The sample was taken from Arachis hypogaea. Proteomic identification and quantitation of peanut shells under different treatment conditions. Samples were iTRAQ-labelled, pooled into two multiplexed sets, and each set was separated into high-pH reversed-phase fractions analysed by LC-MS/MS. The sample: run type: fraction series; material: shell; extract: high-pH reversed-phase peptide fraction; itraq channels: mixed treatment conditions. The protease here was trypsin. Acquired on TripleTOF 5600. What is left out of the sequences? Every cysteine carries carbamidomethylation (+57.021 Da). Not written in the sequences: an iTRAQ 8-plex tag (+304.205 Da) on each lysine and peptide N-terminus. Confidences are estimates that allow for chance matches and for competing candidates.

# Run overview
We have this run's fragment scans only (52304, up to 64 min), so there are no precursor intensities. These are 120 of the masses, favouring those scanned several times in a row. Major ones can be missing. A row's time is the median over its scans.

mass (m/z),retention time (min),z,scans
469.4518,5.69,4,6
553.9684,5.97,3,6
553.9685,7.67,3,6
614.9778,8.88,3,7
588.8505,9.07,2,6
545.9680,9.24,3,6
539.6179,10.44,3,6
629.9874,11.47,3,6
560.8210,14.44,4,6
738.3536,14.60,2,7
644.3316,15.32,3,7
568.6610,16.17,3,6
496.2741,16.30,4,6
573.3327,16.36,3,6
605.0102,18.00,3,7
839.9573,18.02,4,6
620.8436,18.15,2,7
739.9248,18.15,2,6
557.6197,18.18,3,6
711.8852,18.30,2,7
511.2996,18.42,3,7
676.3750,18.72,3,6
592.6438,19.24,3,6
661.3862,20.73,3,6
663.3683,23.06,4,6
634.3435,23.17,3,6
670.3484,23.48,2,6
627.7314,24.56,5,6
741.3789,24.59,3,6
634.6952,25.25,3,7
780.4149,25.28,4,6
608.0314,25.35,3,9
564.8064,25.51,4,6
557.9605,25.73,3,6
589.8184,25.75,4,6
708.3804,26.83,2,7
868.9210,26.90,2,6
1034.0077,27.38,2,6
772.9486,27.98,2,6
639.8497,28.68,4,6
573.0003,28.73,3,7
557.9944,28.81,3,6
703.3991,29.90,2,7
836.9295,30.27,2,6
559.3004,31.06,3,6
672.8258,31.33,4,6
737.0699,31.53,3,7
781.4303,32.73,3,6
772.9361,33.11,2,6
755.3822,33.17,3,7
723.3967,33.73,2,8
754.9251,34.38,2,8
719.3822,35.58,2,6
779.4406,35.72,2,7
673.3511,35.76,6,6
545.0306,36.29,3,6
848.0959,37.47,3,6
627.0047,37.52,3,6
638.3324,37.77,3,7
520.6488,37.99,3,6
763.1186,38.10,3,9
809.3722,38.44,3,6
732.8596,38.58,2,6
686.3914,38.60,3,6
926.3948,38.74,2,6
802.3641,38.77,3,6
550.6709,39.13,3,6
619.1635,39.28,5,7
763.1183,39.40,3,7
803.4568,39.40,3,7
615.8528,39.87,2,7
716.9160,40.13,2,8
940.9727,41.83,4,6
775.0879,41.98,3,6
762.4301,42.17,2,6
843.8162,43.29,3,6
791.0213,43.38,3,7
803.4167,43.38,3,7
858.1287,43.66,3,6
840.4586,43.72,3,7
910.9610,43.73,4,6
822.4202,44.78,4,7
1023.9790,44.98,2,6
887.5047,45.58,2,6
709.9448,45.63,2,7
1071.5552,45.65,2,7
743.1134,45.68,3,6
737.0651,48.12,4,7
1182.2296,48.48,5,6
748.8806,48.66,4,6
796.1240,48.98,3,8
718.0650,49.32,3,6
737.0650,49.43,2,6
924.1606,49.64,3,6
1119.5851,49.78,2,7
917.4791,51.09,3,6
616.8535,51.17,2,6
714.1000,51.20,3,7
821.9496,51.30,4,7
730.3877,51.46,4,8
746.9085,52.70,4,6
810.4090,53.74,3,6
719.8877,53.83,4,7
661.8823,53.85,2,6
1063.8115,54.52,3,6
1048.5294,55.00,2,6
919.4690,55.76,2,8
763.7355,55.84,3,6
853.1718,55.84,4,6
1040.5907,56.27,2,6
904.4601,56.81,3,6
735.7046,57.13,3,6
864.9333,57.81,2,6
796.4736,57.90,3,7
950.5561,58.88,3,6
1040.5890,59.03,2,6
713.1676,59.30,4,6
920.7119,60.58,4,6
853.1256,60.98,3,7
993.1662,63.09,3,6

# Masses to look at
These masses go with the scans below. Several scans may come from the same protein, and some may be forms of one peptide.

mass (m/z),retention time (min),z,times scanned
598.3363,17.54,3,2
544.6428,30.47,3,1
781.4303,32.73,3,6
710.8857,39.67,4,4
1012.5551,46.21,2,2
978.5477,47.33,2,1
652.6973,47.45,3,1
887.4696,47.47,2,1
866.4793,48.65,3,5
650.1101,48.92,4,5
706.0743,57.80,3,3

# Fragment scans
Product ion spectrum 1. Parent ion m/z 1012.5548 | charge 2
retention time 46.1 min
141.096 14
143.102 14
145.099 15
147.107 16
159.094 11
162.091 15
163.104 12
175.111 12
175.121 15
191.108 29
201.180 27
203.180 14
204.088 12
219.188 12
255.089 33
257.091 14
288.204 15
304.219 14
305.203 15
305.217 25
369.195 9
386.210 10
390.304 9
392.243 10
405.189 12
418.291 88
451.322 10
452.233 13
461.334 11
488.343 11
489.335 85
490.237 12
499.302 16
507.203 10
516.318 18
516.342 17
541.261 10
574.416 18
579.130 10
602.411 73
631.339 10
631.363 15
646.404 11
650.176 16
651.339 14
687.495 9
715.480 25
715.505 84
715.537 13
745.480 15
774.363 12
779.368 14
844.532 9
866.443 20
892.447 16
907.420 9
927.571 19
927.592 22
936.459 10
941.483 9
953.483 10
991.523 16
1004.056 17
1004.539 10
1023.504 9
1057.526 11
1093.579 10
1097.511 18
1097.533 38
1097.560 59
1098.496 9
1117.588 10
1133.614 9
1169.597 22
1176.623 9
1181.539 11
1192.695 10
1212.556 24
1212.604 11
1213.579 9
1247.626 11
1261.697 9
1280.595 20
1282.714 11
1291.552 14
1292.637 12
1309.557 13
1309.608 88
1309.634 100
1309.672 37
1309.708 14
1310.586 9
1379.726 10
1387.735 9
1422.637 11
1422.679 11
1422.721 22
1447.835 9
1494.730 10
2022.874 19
Labelled peaks: 175.121 y1, 452.233 y3, 953.483 y8, 1097.533 y10, 1212.556 y11, 1309.608 y12, 1422.721 y13, 418.291 b1, 489.335 b2, 602.411 b3, 715.505 b4, 927.592 b6, 936.459 y8-NH3, 1023.504 y9-NH3, 390.304 a1, 461.334 a2, 574.416 a3, 1004.056 parent-NH3^2
Ranking: {"LALLPN(deam)GSPSGLFYNR": 0.99}
Source protein: (+)-neomenthol dehydrogenase (Ahy_B02g058011, A0A445ADL2)

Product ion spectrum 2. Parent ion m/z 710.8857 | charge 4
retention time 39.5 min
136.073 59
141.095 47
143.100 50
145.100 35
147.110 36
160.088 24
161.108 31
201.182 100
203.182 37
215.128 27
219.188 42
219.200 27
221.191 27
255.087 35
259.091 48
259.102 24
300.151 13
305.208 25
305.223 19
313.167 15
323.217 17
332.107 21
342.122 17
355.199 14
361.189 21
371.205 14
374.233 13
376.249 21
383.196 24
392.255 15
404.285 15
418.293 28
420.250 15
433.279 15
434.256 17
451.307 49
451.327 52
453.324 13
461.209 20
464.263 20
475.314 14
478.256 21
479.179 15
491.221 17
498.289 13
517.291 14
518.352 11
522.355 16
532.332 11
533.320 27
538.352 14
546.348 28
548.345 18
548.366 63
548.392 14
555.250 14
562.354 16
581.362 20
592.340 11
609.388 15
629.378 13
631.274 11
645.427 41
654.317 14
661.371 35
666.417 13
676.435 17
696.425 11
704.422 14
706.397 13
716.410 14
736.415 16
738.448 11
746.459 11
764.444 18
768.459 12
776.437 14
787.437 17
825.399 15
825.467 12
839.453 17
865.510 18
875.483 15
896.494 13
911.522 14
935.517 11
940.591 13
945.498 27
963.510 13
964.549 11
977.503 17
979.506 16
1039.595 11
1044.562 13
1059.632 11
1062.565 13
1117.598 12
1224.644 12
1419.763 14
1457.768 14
Labelled peaks: 451.327 y1, 548.366 y2, 676.435 y3, 376.249 b1, 433.279 b2, 546.348 b3, 661.371 b4, 963.510 b7, 1062.565 b8, 1224.644 y20-NH3^2, 945.498 b7-H2O, 1044.562 b8-H2O, 1457.768 b12-H2O, 518.352 a3, 706.397 parent-H2O^4
Ranking: {"AGLDNTSVLQATDDFIAQQPK": 0.90}
Source protein: Clp R domain-containing protein (Ahy_B10g104581, A0A444X5V2)

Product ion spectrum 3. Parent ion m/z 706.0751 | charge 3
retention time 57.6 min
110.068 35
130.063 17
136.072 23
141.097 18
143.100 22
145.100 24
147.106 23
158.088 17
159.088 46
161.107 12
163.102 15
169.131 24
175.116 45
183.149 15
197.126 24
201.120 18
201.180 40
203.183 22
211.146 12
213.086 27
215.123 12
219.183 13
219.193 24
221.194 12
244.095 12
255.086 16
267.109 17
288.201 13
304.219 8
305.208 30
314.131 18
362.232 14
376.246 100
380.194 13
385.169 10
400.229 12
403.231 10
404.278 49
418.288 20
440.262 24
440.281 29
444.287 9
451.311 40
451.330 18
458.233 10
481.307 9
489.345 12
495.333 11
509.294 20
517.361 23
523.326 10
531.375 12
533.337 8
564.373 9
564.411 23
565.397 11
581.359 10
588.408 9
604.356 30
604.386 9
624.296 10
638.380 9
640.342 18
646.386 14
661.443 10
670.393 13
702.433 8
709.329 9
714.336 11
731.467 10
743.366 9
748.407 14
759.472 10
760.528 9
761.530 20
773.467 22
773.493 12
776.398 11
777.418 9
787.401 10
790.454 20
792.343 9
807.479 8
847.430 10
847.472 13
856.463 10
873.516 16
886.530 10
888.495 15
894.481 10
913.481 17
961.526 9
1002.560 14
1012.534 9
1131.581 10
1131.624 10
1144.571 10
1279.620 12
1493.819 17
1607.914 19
Labelled peaks: 175.116 y1, 288.201 y2, 444.287 y4, 888.495 y8, 1131.581 y10, 404.278 b1, 517.361 b2, 773.493 b4, 158.088 y1-NH3, 305.208 cleaved tag
Ranking: {"VIQQLVENEIAMGVLR": 0.90}
Source protein: Clp R domain-containing protein (Ahy_B10g104581, A0A444X5V2)

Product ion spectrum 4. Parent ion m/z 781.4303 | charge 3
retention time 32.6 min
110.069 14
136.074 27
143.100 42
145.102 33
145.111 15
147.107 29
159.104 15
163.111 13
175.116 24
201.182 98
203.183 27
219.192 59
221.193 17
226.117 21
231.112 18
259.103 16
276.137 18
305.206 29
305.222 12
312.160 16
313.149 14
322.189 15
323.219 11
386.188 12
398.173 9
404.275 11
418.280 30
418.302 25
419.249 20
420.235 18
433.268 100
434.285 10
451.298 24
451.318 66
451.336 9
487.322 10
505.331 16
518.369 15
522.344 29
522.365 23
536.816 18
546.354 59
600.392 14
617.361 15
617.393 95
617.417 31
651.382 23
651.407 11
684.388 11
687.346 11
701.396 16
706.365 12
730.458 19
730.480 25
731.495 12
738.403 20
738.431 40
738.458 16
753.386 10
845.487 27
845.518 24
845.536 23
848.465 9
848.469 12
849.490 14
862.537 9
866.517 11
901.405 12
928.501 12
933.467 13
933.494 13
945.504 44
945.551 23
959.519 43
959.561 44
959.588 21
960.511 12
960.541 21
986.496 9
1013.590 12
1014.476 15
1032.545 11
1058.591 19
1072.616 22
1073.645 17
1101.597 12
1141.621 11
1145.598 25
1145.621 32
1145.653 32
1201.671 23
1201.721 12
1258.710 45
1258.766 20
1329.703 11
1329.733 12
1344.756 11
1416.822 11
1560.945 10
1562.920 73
Labelled peaks: 451.318 y1, 522.365 y2, 651.407 y3, 738.431 y4, 1141.621 y7, 433.268 b1, 546.354 b2, 617.393 b3, 730.480 b4, 845.518 b5, 959.561 b6, 1072.616 b7, 1201.671 b8, 1329.733 b9, 434.285 y1-NH3, 505.331 y2-NH3, 848.469 y5-H2O, 518.369 a2
Ranking: {"QLALDNLEQFQSEAK": 0.99}
Source protein: Ribonuclease (Ahy_B08g089080, A0A444XWM2)

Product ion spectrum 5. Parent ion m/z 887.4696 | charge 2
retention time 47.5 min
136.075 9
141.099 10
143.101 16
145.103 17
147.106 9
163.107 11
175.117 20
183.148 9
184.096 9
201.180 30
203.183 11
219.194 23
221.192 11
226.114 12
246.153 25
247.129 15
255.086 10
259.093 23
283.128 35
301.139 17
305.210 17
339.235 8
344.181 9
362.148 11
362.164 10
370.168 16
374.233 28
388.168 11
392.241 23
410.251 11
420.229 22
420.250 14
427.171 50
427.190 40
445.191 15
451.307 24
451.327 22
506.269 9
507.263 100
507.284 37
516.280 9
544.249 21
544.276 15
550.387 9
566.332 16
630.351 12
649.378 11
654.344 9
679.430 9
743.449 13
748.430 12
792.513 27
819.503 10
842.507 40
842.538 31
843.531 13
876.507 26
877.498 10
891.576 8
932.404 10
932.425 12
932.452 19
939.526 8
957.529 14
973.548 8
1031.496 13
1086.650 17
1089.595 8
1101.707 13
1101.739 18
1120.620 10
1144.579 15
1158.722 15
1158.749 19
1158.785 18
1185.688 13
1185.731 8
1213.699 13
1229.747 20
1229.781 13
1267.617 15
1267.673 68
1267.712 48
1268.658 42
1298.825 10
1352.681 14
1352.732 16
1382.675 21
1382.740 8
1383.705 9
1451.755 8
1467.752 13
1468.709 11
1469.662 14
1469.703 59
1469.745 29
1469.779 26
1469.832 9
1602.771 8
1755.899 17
Labelled peaks: 175.117 y1, 246.153 y2, 630.351 y6, 743.449 y7, 842.507 y8, 957.529 y9, 1120.620 y10, 1267.673 y11, 1382.675 y12, 392.241 b1, 507.263 b2, 654.344 b3, 932.425 b5, 1031.496 b6, 1144.579 b7, 939.526 y9-H2O, 1382.740 b10-NH3, 136.075 imm Y, 305.210 cleaved tag
Ranking: {"SN(deam)FYDVLLAAEAR": 0.99}
Source protein: Ribonuclease (Ahy_B08g089080, A0A444XWM2)

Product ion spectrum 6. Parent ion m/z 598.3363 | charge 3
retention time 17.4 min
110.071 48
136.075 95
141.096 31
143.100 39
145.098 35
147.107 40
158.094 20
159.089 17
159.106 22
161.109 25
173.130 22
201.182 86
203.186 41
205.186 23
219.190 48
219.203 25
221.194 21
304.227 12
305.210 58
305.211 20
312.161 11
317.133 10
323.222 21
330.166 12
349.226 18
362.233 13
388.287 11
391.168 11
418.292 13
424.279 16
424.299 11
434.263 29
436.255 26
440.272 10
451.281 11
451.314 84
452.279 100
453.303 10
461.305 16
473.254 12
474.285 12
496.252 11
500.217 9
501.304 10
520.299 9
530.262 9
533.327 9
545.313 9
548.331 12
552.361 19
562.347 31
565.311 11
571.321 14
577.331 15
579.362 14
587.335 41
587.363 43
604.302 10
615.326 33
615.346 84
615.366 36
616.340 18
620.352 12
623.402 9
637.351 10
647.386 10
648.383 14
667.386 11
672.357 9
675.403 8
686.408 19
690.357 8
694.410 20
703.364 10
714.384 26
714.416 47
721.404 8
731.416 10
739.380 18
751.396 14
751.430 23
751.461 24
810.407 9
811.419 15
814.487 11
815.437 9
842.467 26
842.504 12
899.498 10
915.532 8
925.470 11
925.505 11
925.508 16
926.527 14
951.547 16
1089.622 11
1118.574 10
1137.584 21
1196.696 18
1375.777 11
Labelled peaks: 451.314 y1, 694.410 y3, 751.430 y4, 951.547 y6, 452.279 b1, 615.346 b2, 714.416 b3, 842.467 b4, 562.347 y2-NH3, 925.508 b5-H2O, 424.279 a1, 686.408 a3, 136.075 imm Y, 305.211 cleaved tag
Ranking: {"FYVQTVGDQK": 0.99}
Source protein: Ribonuclease (Ahy_B08g089080, A0A444XWM2)

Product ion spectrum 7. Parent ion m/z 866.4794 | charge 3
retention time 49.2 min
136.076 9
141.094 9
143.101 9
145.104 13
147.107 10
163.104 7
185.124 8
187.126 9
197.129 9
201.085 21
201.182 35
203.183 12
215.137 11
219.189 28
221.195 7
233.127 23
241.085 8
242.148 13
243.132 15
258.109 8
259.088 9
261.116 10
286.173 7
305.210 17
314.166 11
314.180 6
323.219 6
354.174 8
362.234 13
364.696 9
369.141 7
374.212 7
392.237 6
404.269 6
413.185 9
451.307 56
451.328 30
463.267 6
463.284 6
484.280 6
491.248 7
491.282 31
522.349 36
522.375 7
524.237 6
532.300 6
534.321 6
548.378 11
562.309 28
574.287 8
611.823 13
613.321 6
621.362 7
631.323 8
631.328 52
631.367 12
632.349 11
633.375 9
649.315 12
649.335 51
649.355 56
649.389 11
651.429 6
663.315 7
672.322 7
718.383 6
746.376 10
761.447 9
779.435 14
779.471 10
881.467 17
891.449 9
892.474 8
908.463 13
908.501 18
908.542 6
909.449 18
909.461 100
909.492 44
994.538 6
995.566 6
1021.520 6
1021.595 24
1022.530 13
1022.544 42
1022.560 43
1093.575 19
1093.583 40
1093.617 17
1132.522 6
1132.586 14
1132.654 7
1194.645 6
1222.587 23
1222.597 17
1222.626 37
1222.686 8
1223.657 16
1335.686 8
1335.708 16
Labelled peaks: 522.349 y2, 908.501 y5, 1021.595 y6, 362.234 b1, 491.282 b2, 562.309 b3, 649.355 b4, 909.461 b6, 1022.544 b7, 1093.583 b8, 1222.626 b9, 1335.708 b10, 761.447 y4-H2O, 779.435 y11-H2O^2, 631.328 b4-H2O, 891.449 b6-H2O, 463.284 a2, 534.321 a3, 881.467 a6, 484.280 int ELLQ, 574.287 int PYLAE, 136.076 imm Y, 305.210 cleaved tag
Ranking: {"GEASPYLAELLQLEEQAK": 0.99}
Source protein: Ribonuclease (Ahy_B08g089080, A0A444XWM2)

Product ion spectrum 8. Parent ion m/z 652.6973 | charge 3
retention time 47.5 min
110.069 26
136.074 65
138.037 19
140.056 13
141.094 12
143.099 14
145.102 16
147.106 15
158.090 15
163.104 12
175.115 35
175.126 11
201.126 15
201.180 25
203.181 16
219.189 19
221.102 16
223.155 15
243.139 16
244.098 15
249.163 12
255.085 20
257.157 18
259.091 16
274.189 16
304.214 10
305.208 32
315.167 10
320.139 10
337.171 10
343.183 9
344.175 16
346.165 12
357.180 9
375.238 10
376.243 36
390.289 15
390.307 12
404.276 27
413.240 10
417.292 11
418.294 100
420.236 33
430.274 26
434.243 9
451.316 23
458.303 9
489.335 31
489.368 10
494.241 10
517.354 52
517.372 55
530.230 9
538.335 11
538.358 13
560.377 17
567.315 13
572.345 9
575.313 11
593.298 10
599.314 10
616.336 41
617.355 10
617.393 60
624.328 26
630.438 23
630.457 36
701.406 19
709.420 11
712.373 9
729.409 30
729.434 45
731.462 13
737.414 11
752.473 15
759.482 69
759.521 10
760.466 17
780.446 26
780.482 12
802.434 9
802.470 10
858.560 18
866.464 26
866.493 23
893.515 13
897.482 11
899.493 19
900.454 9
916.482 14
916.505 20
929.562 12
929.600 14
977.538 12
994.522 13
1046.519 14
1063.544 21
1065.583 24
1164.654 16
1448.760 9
Labelled peaks: 175.115 y1, 274.189 y2, 458.303 y4, 572.345 y5, 701.406 y6, 802.434 y7, 916.482 y8, 1063.544 y9, 376.243 b1, 489.335 b2, 560.377 b3, 617.393 b4, 780.446 b5, 893.515 b6, 158.090 y1-NH3, 257.157 y2-NH3, 1046.519 y9-NH3, 136.074 imm Y, 305.208 cleaved tag
Ranking: {"ALAGYLFNTENALVR": 0.99}
Source protein: Clp R domain-containing protein (Ahy_B10g104581, A0A444X5V2)

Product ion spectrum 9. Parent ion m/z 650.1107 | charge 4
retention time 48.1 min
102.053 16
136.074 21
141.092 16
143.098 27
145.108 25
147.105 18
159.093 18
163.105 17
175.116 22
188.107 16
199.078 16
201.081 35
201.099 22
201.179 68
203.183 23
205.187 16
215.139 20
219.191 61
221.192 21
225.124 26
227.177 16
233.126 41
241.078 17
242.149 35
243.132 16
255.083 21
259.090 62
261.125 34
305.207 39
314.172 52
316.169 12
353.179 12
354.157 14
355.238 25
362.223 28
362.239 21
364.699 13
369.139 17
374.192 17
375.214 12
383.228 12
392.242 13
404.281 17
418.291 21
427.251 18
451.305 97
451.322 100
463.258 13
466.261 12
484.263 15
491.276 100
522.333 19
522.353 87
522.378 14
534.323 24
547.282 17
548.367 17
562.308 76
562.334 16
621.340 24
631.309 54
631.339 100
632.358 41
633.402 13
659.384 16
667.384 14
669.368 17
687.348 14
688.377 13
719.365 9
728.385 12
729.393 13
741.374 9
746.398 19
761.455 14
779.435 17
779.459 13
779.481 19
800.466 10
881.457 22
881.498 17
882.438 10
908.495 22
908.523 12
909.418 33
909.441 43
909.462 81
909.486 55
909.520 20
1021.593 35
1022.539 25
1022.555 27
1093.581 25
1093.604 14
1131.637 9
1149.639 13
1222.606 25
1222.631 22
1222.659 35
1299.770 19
Same neutral mass as scan 7, in a different charge state. Recurring here: that scan's b3, b6, b7, b8, b9, y2, y5 and y6.
Labelled peaks: 451.322 y1, 522.353 y2, 779.459 y4, 908.495 y5, 1021.593 y6, 1149.639 y7, 362.239 b1, 491.276 b2, 562.308 b3, 746.398 b5, 909.462 b6, 1022.539 b7, 1093.581 b8, 1222.631 b9, 761.455 y4-H2O, 1131.637 y7-H2O, 779.435 y11-H2O^2, 631.339 b4-H2O, 728.385 b5-H2O, 534.323 a3, 314.172 int LAE, 427.251 int LAEL, 102.053 imm E, 136.074 imm Y
Ranking: {"GEASPYLAELLQLEEQAK": 0.99}
Source protein: Ribonuclease (Ahy_B08g089080, A0A444XWM2)

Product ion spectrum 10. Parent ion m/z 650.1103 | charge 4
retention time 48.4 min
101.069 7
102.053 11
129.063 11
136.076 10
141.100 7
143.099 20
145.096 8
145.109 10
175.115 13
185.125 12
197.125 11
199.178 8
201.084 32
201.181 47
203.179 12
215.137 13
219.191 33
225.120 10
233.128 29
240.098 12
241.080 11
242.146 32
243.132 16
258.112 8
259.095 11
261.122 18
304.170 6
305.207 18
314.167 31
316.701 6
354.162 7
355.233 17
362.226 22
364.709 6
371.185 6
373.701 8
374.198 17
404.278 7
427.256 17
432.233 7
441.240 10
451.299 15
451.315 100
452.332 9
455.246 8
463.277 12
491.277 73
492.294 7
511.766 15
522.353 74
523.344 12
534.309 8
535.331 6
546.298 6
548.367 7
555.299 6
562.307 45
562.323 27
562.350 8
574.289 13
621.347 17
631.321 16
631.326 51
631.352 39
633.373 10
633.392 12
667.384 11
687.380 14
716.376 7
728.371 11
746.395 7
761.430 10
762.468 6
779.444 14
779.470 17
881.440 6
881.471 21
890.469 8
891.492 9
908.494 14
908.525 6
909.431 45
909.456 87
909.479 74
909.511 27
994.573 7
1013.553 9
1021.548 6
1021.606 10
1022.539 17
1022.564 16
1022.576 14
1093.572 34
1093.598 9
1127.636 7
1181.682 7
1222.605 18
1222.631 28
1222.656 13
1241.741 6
Same precursor as scan 9 and at about the same time. The peaks in common include scan 9's b6, b7, b8, b9, y1, y2, y4 and y5.
Labelled peaks: 451.315 y1, 522.353 y2, 779.444 y4, 908.494 y5, 362.226 b1, 491.277 b2, 562.307 b3, 746.395 b5, 909.456 b6, 1022.539 b7, 1093.572 b8, 1222.631 b9, 633.392 y3-NH3, 761.430 y4-H2O, 890.469 y5-H2O, 631.326 b4-H2O, 728.371 b5-H2O, 463.277 a2, 534.309 a3, 314.167 int LAE, 355.233 int LLQ, 101.069 imm Q, 102.053 imm E, 136.076 imm Y
Ranking: {"GEASPYLAELLQLEEQAK": 0.99}
Source protein: Ribonuclease (Ahy_B08g089080, A0A444XWM2)

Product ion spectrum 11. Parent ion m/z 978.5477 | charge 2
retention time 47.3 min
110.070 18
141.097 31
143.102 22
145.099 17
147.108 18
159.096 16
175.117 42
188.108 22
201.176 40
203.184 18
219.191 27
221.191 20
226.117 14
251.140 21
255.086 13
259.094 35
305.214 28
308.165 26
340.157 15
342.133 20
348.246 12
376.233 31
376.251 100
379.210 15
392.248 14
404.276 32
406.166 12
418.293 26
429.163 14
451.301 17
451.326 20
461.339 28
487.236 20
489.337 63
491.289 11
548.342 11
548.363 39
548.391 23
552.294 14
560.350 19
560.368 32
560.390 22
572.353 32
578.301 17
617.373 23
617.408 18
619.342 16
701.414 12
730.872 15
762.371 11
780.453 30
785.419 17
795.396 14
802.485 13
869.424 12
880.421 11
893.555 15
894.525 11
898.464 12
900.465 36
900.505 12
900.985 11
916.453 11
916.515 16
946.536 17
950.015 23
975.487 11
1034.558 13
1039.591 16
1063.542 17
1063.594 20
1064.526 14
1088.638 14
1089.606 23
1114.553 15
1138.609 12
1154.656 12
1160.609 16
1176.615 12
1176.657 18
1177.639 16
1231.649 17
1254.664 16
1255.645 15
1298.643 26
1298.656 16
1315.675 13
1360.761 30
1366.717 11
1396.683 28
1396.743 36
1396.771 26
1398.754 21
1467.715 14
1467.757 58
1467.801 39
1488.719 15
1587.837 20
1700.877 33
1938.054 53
The same neutral mass as scan 8, at another charge and at about the same time. Recurring here: scan 8's b1, b2, b3, b5, y1, y5 and y9.
Labelled peaks: 175.117 y1, 572.353 y5, 1063.542 y9, 1176.657 y10, 1396.743 y12, 1467.757 y13, 376.251 b1, 489.337 b2, 560.368 b3, 780.453 b5, 893.555 b6, 1154.656 b8, 785.419 y7-NH3, 898.464 y8-H2O, 1366.717 b10-H2O, 461.339 a2, 305.214 cleaved tag
Ranking: {"ALAGYLFNTENALVR": 0.99}
Source protein: Clp R domain-containing protein (Ahy_B10g104581, A0A444X5V2)

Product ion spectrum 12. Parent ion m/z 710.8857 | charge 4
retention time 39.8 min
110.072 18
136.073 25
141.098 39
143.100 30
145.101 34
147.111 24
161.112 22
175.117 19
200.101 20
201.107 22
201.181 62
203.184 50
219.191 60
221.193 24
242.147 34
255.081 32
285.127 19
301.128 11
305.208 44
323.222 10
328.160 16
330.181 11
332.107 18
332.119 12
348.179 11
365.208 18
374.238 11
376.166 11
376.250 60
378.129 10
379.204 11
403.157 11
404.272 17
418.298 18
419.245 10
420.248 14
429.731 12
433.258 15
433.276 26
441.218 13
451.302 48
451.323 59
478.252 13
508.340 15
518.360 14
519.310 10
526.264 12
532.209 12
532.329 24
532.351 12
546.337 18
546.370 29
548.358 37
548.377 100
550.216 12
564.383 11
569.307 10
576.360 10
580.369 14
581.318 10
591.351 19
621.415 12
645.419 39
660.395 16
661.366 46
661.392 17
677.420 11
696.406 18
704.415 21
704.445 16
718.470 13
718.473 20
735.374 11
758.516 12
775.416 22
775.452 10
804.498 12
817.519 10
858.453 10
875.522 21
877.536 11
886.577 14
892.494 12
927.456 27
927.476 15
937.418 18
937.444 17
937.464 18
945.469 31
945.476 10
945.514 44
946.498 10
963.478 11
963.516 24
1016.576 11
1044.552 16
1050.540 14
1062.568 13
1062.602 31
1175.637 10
Same precursor as scan 2 and at about the same time. The peaks in common include scan 2's b1, b2, b7, b8, y1 and y2.
Labelled peaks: 451.323 y1, 548.377 y2, 804.498 y4, 875.522 y5, 376.250 b1, 433.276 b2, 546.370 b3, 661.392 b4, 963.516 b7, 1062.568 b8, 945.514 b7-H2O, 946.498 b7-NH3, 518.360 a3
Ranking: {"AGLDNTSVLQATDDFIAQQPK": 0.99}
Source protein: Clp R domain-containing protein (Ahy_B10g104581, A0A444X5V2)

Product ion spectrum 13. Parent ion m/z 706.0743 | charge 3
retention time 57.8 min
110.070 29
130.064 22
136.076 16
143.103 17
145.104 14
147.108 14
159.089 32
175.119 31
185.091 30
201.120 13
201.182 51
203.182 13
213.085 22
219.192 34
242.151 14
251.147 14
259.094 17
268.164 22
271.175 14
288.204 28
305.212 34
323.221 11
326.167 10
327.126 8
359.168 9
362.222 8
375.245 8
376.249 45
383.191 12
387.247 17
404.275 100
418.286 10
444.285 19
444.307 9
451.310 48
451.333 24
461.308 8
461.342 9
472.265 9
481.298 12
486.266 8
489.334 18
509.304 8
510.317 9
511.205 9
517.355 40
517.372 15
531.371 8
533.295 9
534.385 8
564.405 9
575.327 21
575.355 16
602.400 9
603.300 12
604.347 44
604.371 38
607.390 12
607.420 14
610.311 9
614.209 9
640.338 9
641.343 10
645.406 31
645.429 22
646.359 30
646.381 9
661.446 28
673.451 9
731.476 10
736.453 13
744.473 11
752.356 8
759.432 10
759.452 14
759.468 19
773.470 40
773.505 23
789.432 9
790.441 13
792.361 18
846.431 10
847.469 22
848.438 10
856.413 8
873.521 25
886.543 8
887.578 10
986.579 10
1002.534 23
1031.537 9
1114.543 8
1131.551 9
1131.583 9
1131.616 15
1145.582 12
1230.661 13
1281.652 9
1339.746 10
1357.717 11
Same precursor as scan 3 and at about the same time. Shared peaks include scan 3's b1, b2, y1, y2, y4 and y10.
Labelled peaks: 175.119 y1, 288.204 y2, 444.285 y4, 575.327 y5, 646.381 y6, 759.452 y7, 1002.534 y9, 1131.583 y10, 1230.661 y11, 404.275 b1, 517.372 b2, 645.429 b3, 773.470 b4, 271.175 y2-NH3, 1114.543 y10-NH3, 1339.746 b9-H2O, 305.212 cleaved tag
Ranking: {"VIQQLVENEIAMGVLR": 0.99}
Source protein: Clp R domain-containing protein (Ahy_B10g104581, A0A444X5V2)

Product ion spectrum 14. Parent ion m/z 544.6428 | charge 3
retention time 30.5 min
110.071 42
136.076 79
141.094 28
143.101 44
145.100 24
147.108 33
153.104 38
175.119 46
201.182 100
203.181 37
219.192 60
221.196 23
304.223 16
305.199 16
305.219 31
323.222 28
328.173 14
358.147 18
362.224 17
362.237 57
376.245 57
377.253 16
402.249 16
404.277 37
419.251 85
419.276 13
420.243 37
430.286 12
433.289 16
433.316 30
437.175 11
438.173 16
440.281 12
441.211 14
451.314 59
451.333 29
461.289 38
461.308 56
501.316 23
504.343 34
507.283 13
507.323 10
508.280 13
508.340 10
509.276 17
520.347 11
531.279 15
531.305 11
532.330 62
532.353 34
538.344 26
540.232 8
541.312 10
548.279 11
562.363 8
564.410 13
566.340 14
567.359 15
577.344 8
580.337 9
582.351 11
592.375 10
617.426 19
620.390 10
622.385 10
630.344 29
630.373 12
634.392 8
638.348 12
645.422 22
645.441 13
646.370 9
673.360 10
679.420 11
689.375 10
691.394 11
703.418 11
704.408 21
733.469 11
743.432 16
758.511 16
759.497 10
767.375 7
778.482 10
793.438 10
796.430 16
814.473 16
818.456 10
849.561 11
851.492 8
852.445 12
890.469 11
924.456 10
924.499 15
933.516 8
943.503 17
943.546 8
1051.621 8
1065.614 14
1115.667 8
Labelled peaks: 175.119 y1, 402.249 y3, 531.279 y4, 743.432 y6, 814.473 y7, 943.503 y8, 362.237 b1, 461.308 b2
Ranking: {"GVPMEAIVEQVR": 0.90}
Source protein: Ribonuclease (Ahy_B08g089080, A0A444XWM2)

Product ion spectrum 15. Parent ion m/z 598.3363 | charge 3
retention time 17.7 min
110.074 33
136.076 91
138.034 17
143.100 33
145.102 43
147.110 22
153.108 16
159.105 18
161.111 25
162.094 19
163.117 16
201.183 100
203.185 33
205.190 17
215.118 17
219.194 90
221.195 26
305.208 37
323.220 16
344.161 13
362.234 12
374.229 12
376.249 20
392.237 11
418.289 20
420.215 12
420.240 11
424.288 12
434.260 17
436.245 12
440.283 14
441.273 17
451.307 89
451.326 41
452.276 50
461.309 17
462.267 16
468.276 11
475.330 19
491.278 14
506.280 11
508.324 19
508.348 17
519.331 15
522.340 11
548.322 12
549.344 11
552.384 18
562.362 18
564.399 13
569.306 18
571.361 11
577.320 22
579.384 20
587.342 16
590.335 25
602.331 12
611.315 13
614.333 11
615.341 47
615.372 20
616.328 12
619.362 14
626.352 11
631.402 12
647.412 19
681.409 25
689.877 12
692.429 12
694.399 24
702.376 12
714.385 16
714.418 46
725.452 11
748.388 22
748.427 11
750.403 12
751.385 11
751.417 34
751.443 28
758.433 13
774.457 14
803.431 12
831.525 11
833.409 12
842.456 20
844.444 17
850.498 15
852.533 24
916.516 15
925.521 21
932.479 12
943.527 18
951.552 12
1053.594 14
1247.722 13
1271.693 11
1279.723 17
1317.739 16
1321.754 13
Same precursor as scan 6 and at about the same time. Recurring here: that scan's b1, b2, b3, b4, y1, y3, y4 and y6.
Labelled peaks: 451.326 y1, 579.384 y2, 694.399 y3, 751.417 y4, 850.498 y5, 951.552 y6, 452.276 b1, 615.341 b2, 714.418 b3, 842.456 b4, 943.527 b5, 562.362 y2-NH3, 925.521 b5-H2O, 424.288 a1, 587.342 a2, 136.076 imm Y
Ranking: {"FYVQTVGDQK": 0.99}
Source protein: Ribonuclease (Ahy_B08g089080, A0A444XWM2)

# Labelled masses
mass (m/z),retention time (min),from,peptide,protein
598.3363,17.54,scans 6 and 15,FYVQTVGDQK,Ribonuclease (A0A444XWM2)
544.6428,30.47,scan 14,GVPMEAIVEQVR,Ribonuclease (A0A444XWM2)
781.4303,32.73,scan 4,QLALDNLEQFQSEAK,Ribonuclease (A0A444XWM2)
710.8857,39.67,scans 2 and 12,AGLDNTSVLQATDDFIAQQPK,Clp R domain-containing protein (A0A444X5V2)
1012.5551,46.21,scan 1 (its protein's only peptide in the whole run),LALLPN(deam)GSPSGLFYNR,(+)-neomenthol dehydrogenase (A0A445ADL2) (rests on one peptide)
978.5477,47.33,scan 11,ALAGYLFNTENALVR,Clp R domain-containing protein (A0A444X5V2)
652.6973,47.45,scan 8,ALAGYLFNTENALVR,Clp R domain-containing protein (A0A444X5V2)
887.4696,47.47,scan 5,SN(deam)FYDVLLAAEAR,Ribonuclease (A0A444XWM2)
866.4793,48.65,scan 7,GEASPYLAELLQLEEQAK,Ribonuclease (A0A444XWM2)
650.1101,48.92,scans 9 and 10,GEASPYLAELLQLEEQAK,Ribonuclease (A0A444XWM2)
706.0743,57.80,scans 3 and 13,VIQQLVENEIAMGVLR,Clp R domain-containing protein (A0A444X5V2)

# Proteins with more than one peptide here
- Scans 2, 3, 8, 11, 12 and 13: 3 peptides of Clp R domain-containing protein (Ahy_B10g104581, A0A444X5V2). These scans cover residues 140-160, 708-722 and 917-932 of its 978 residues.
- Scans 4, 5, 6, 7, 9, 10, 14 and 15: 5 peptides of Ribonuclease (Ahy_B08g089080, A0A444XWM2). These scans cover residues 124-141, 185-196, 533-545, 748-757 and 945-959 of its 989 residues.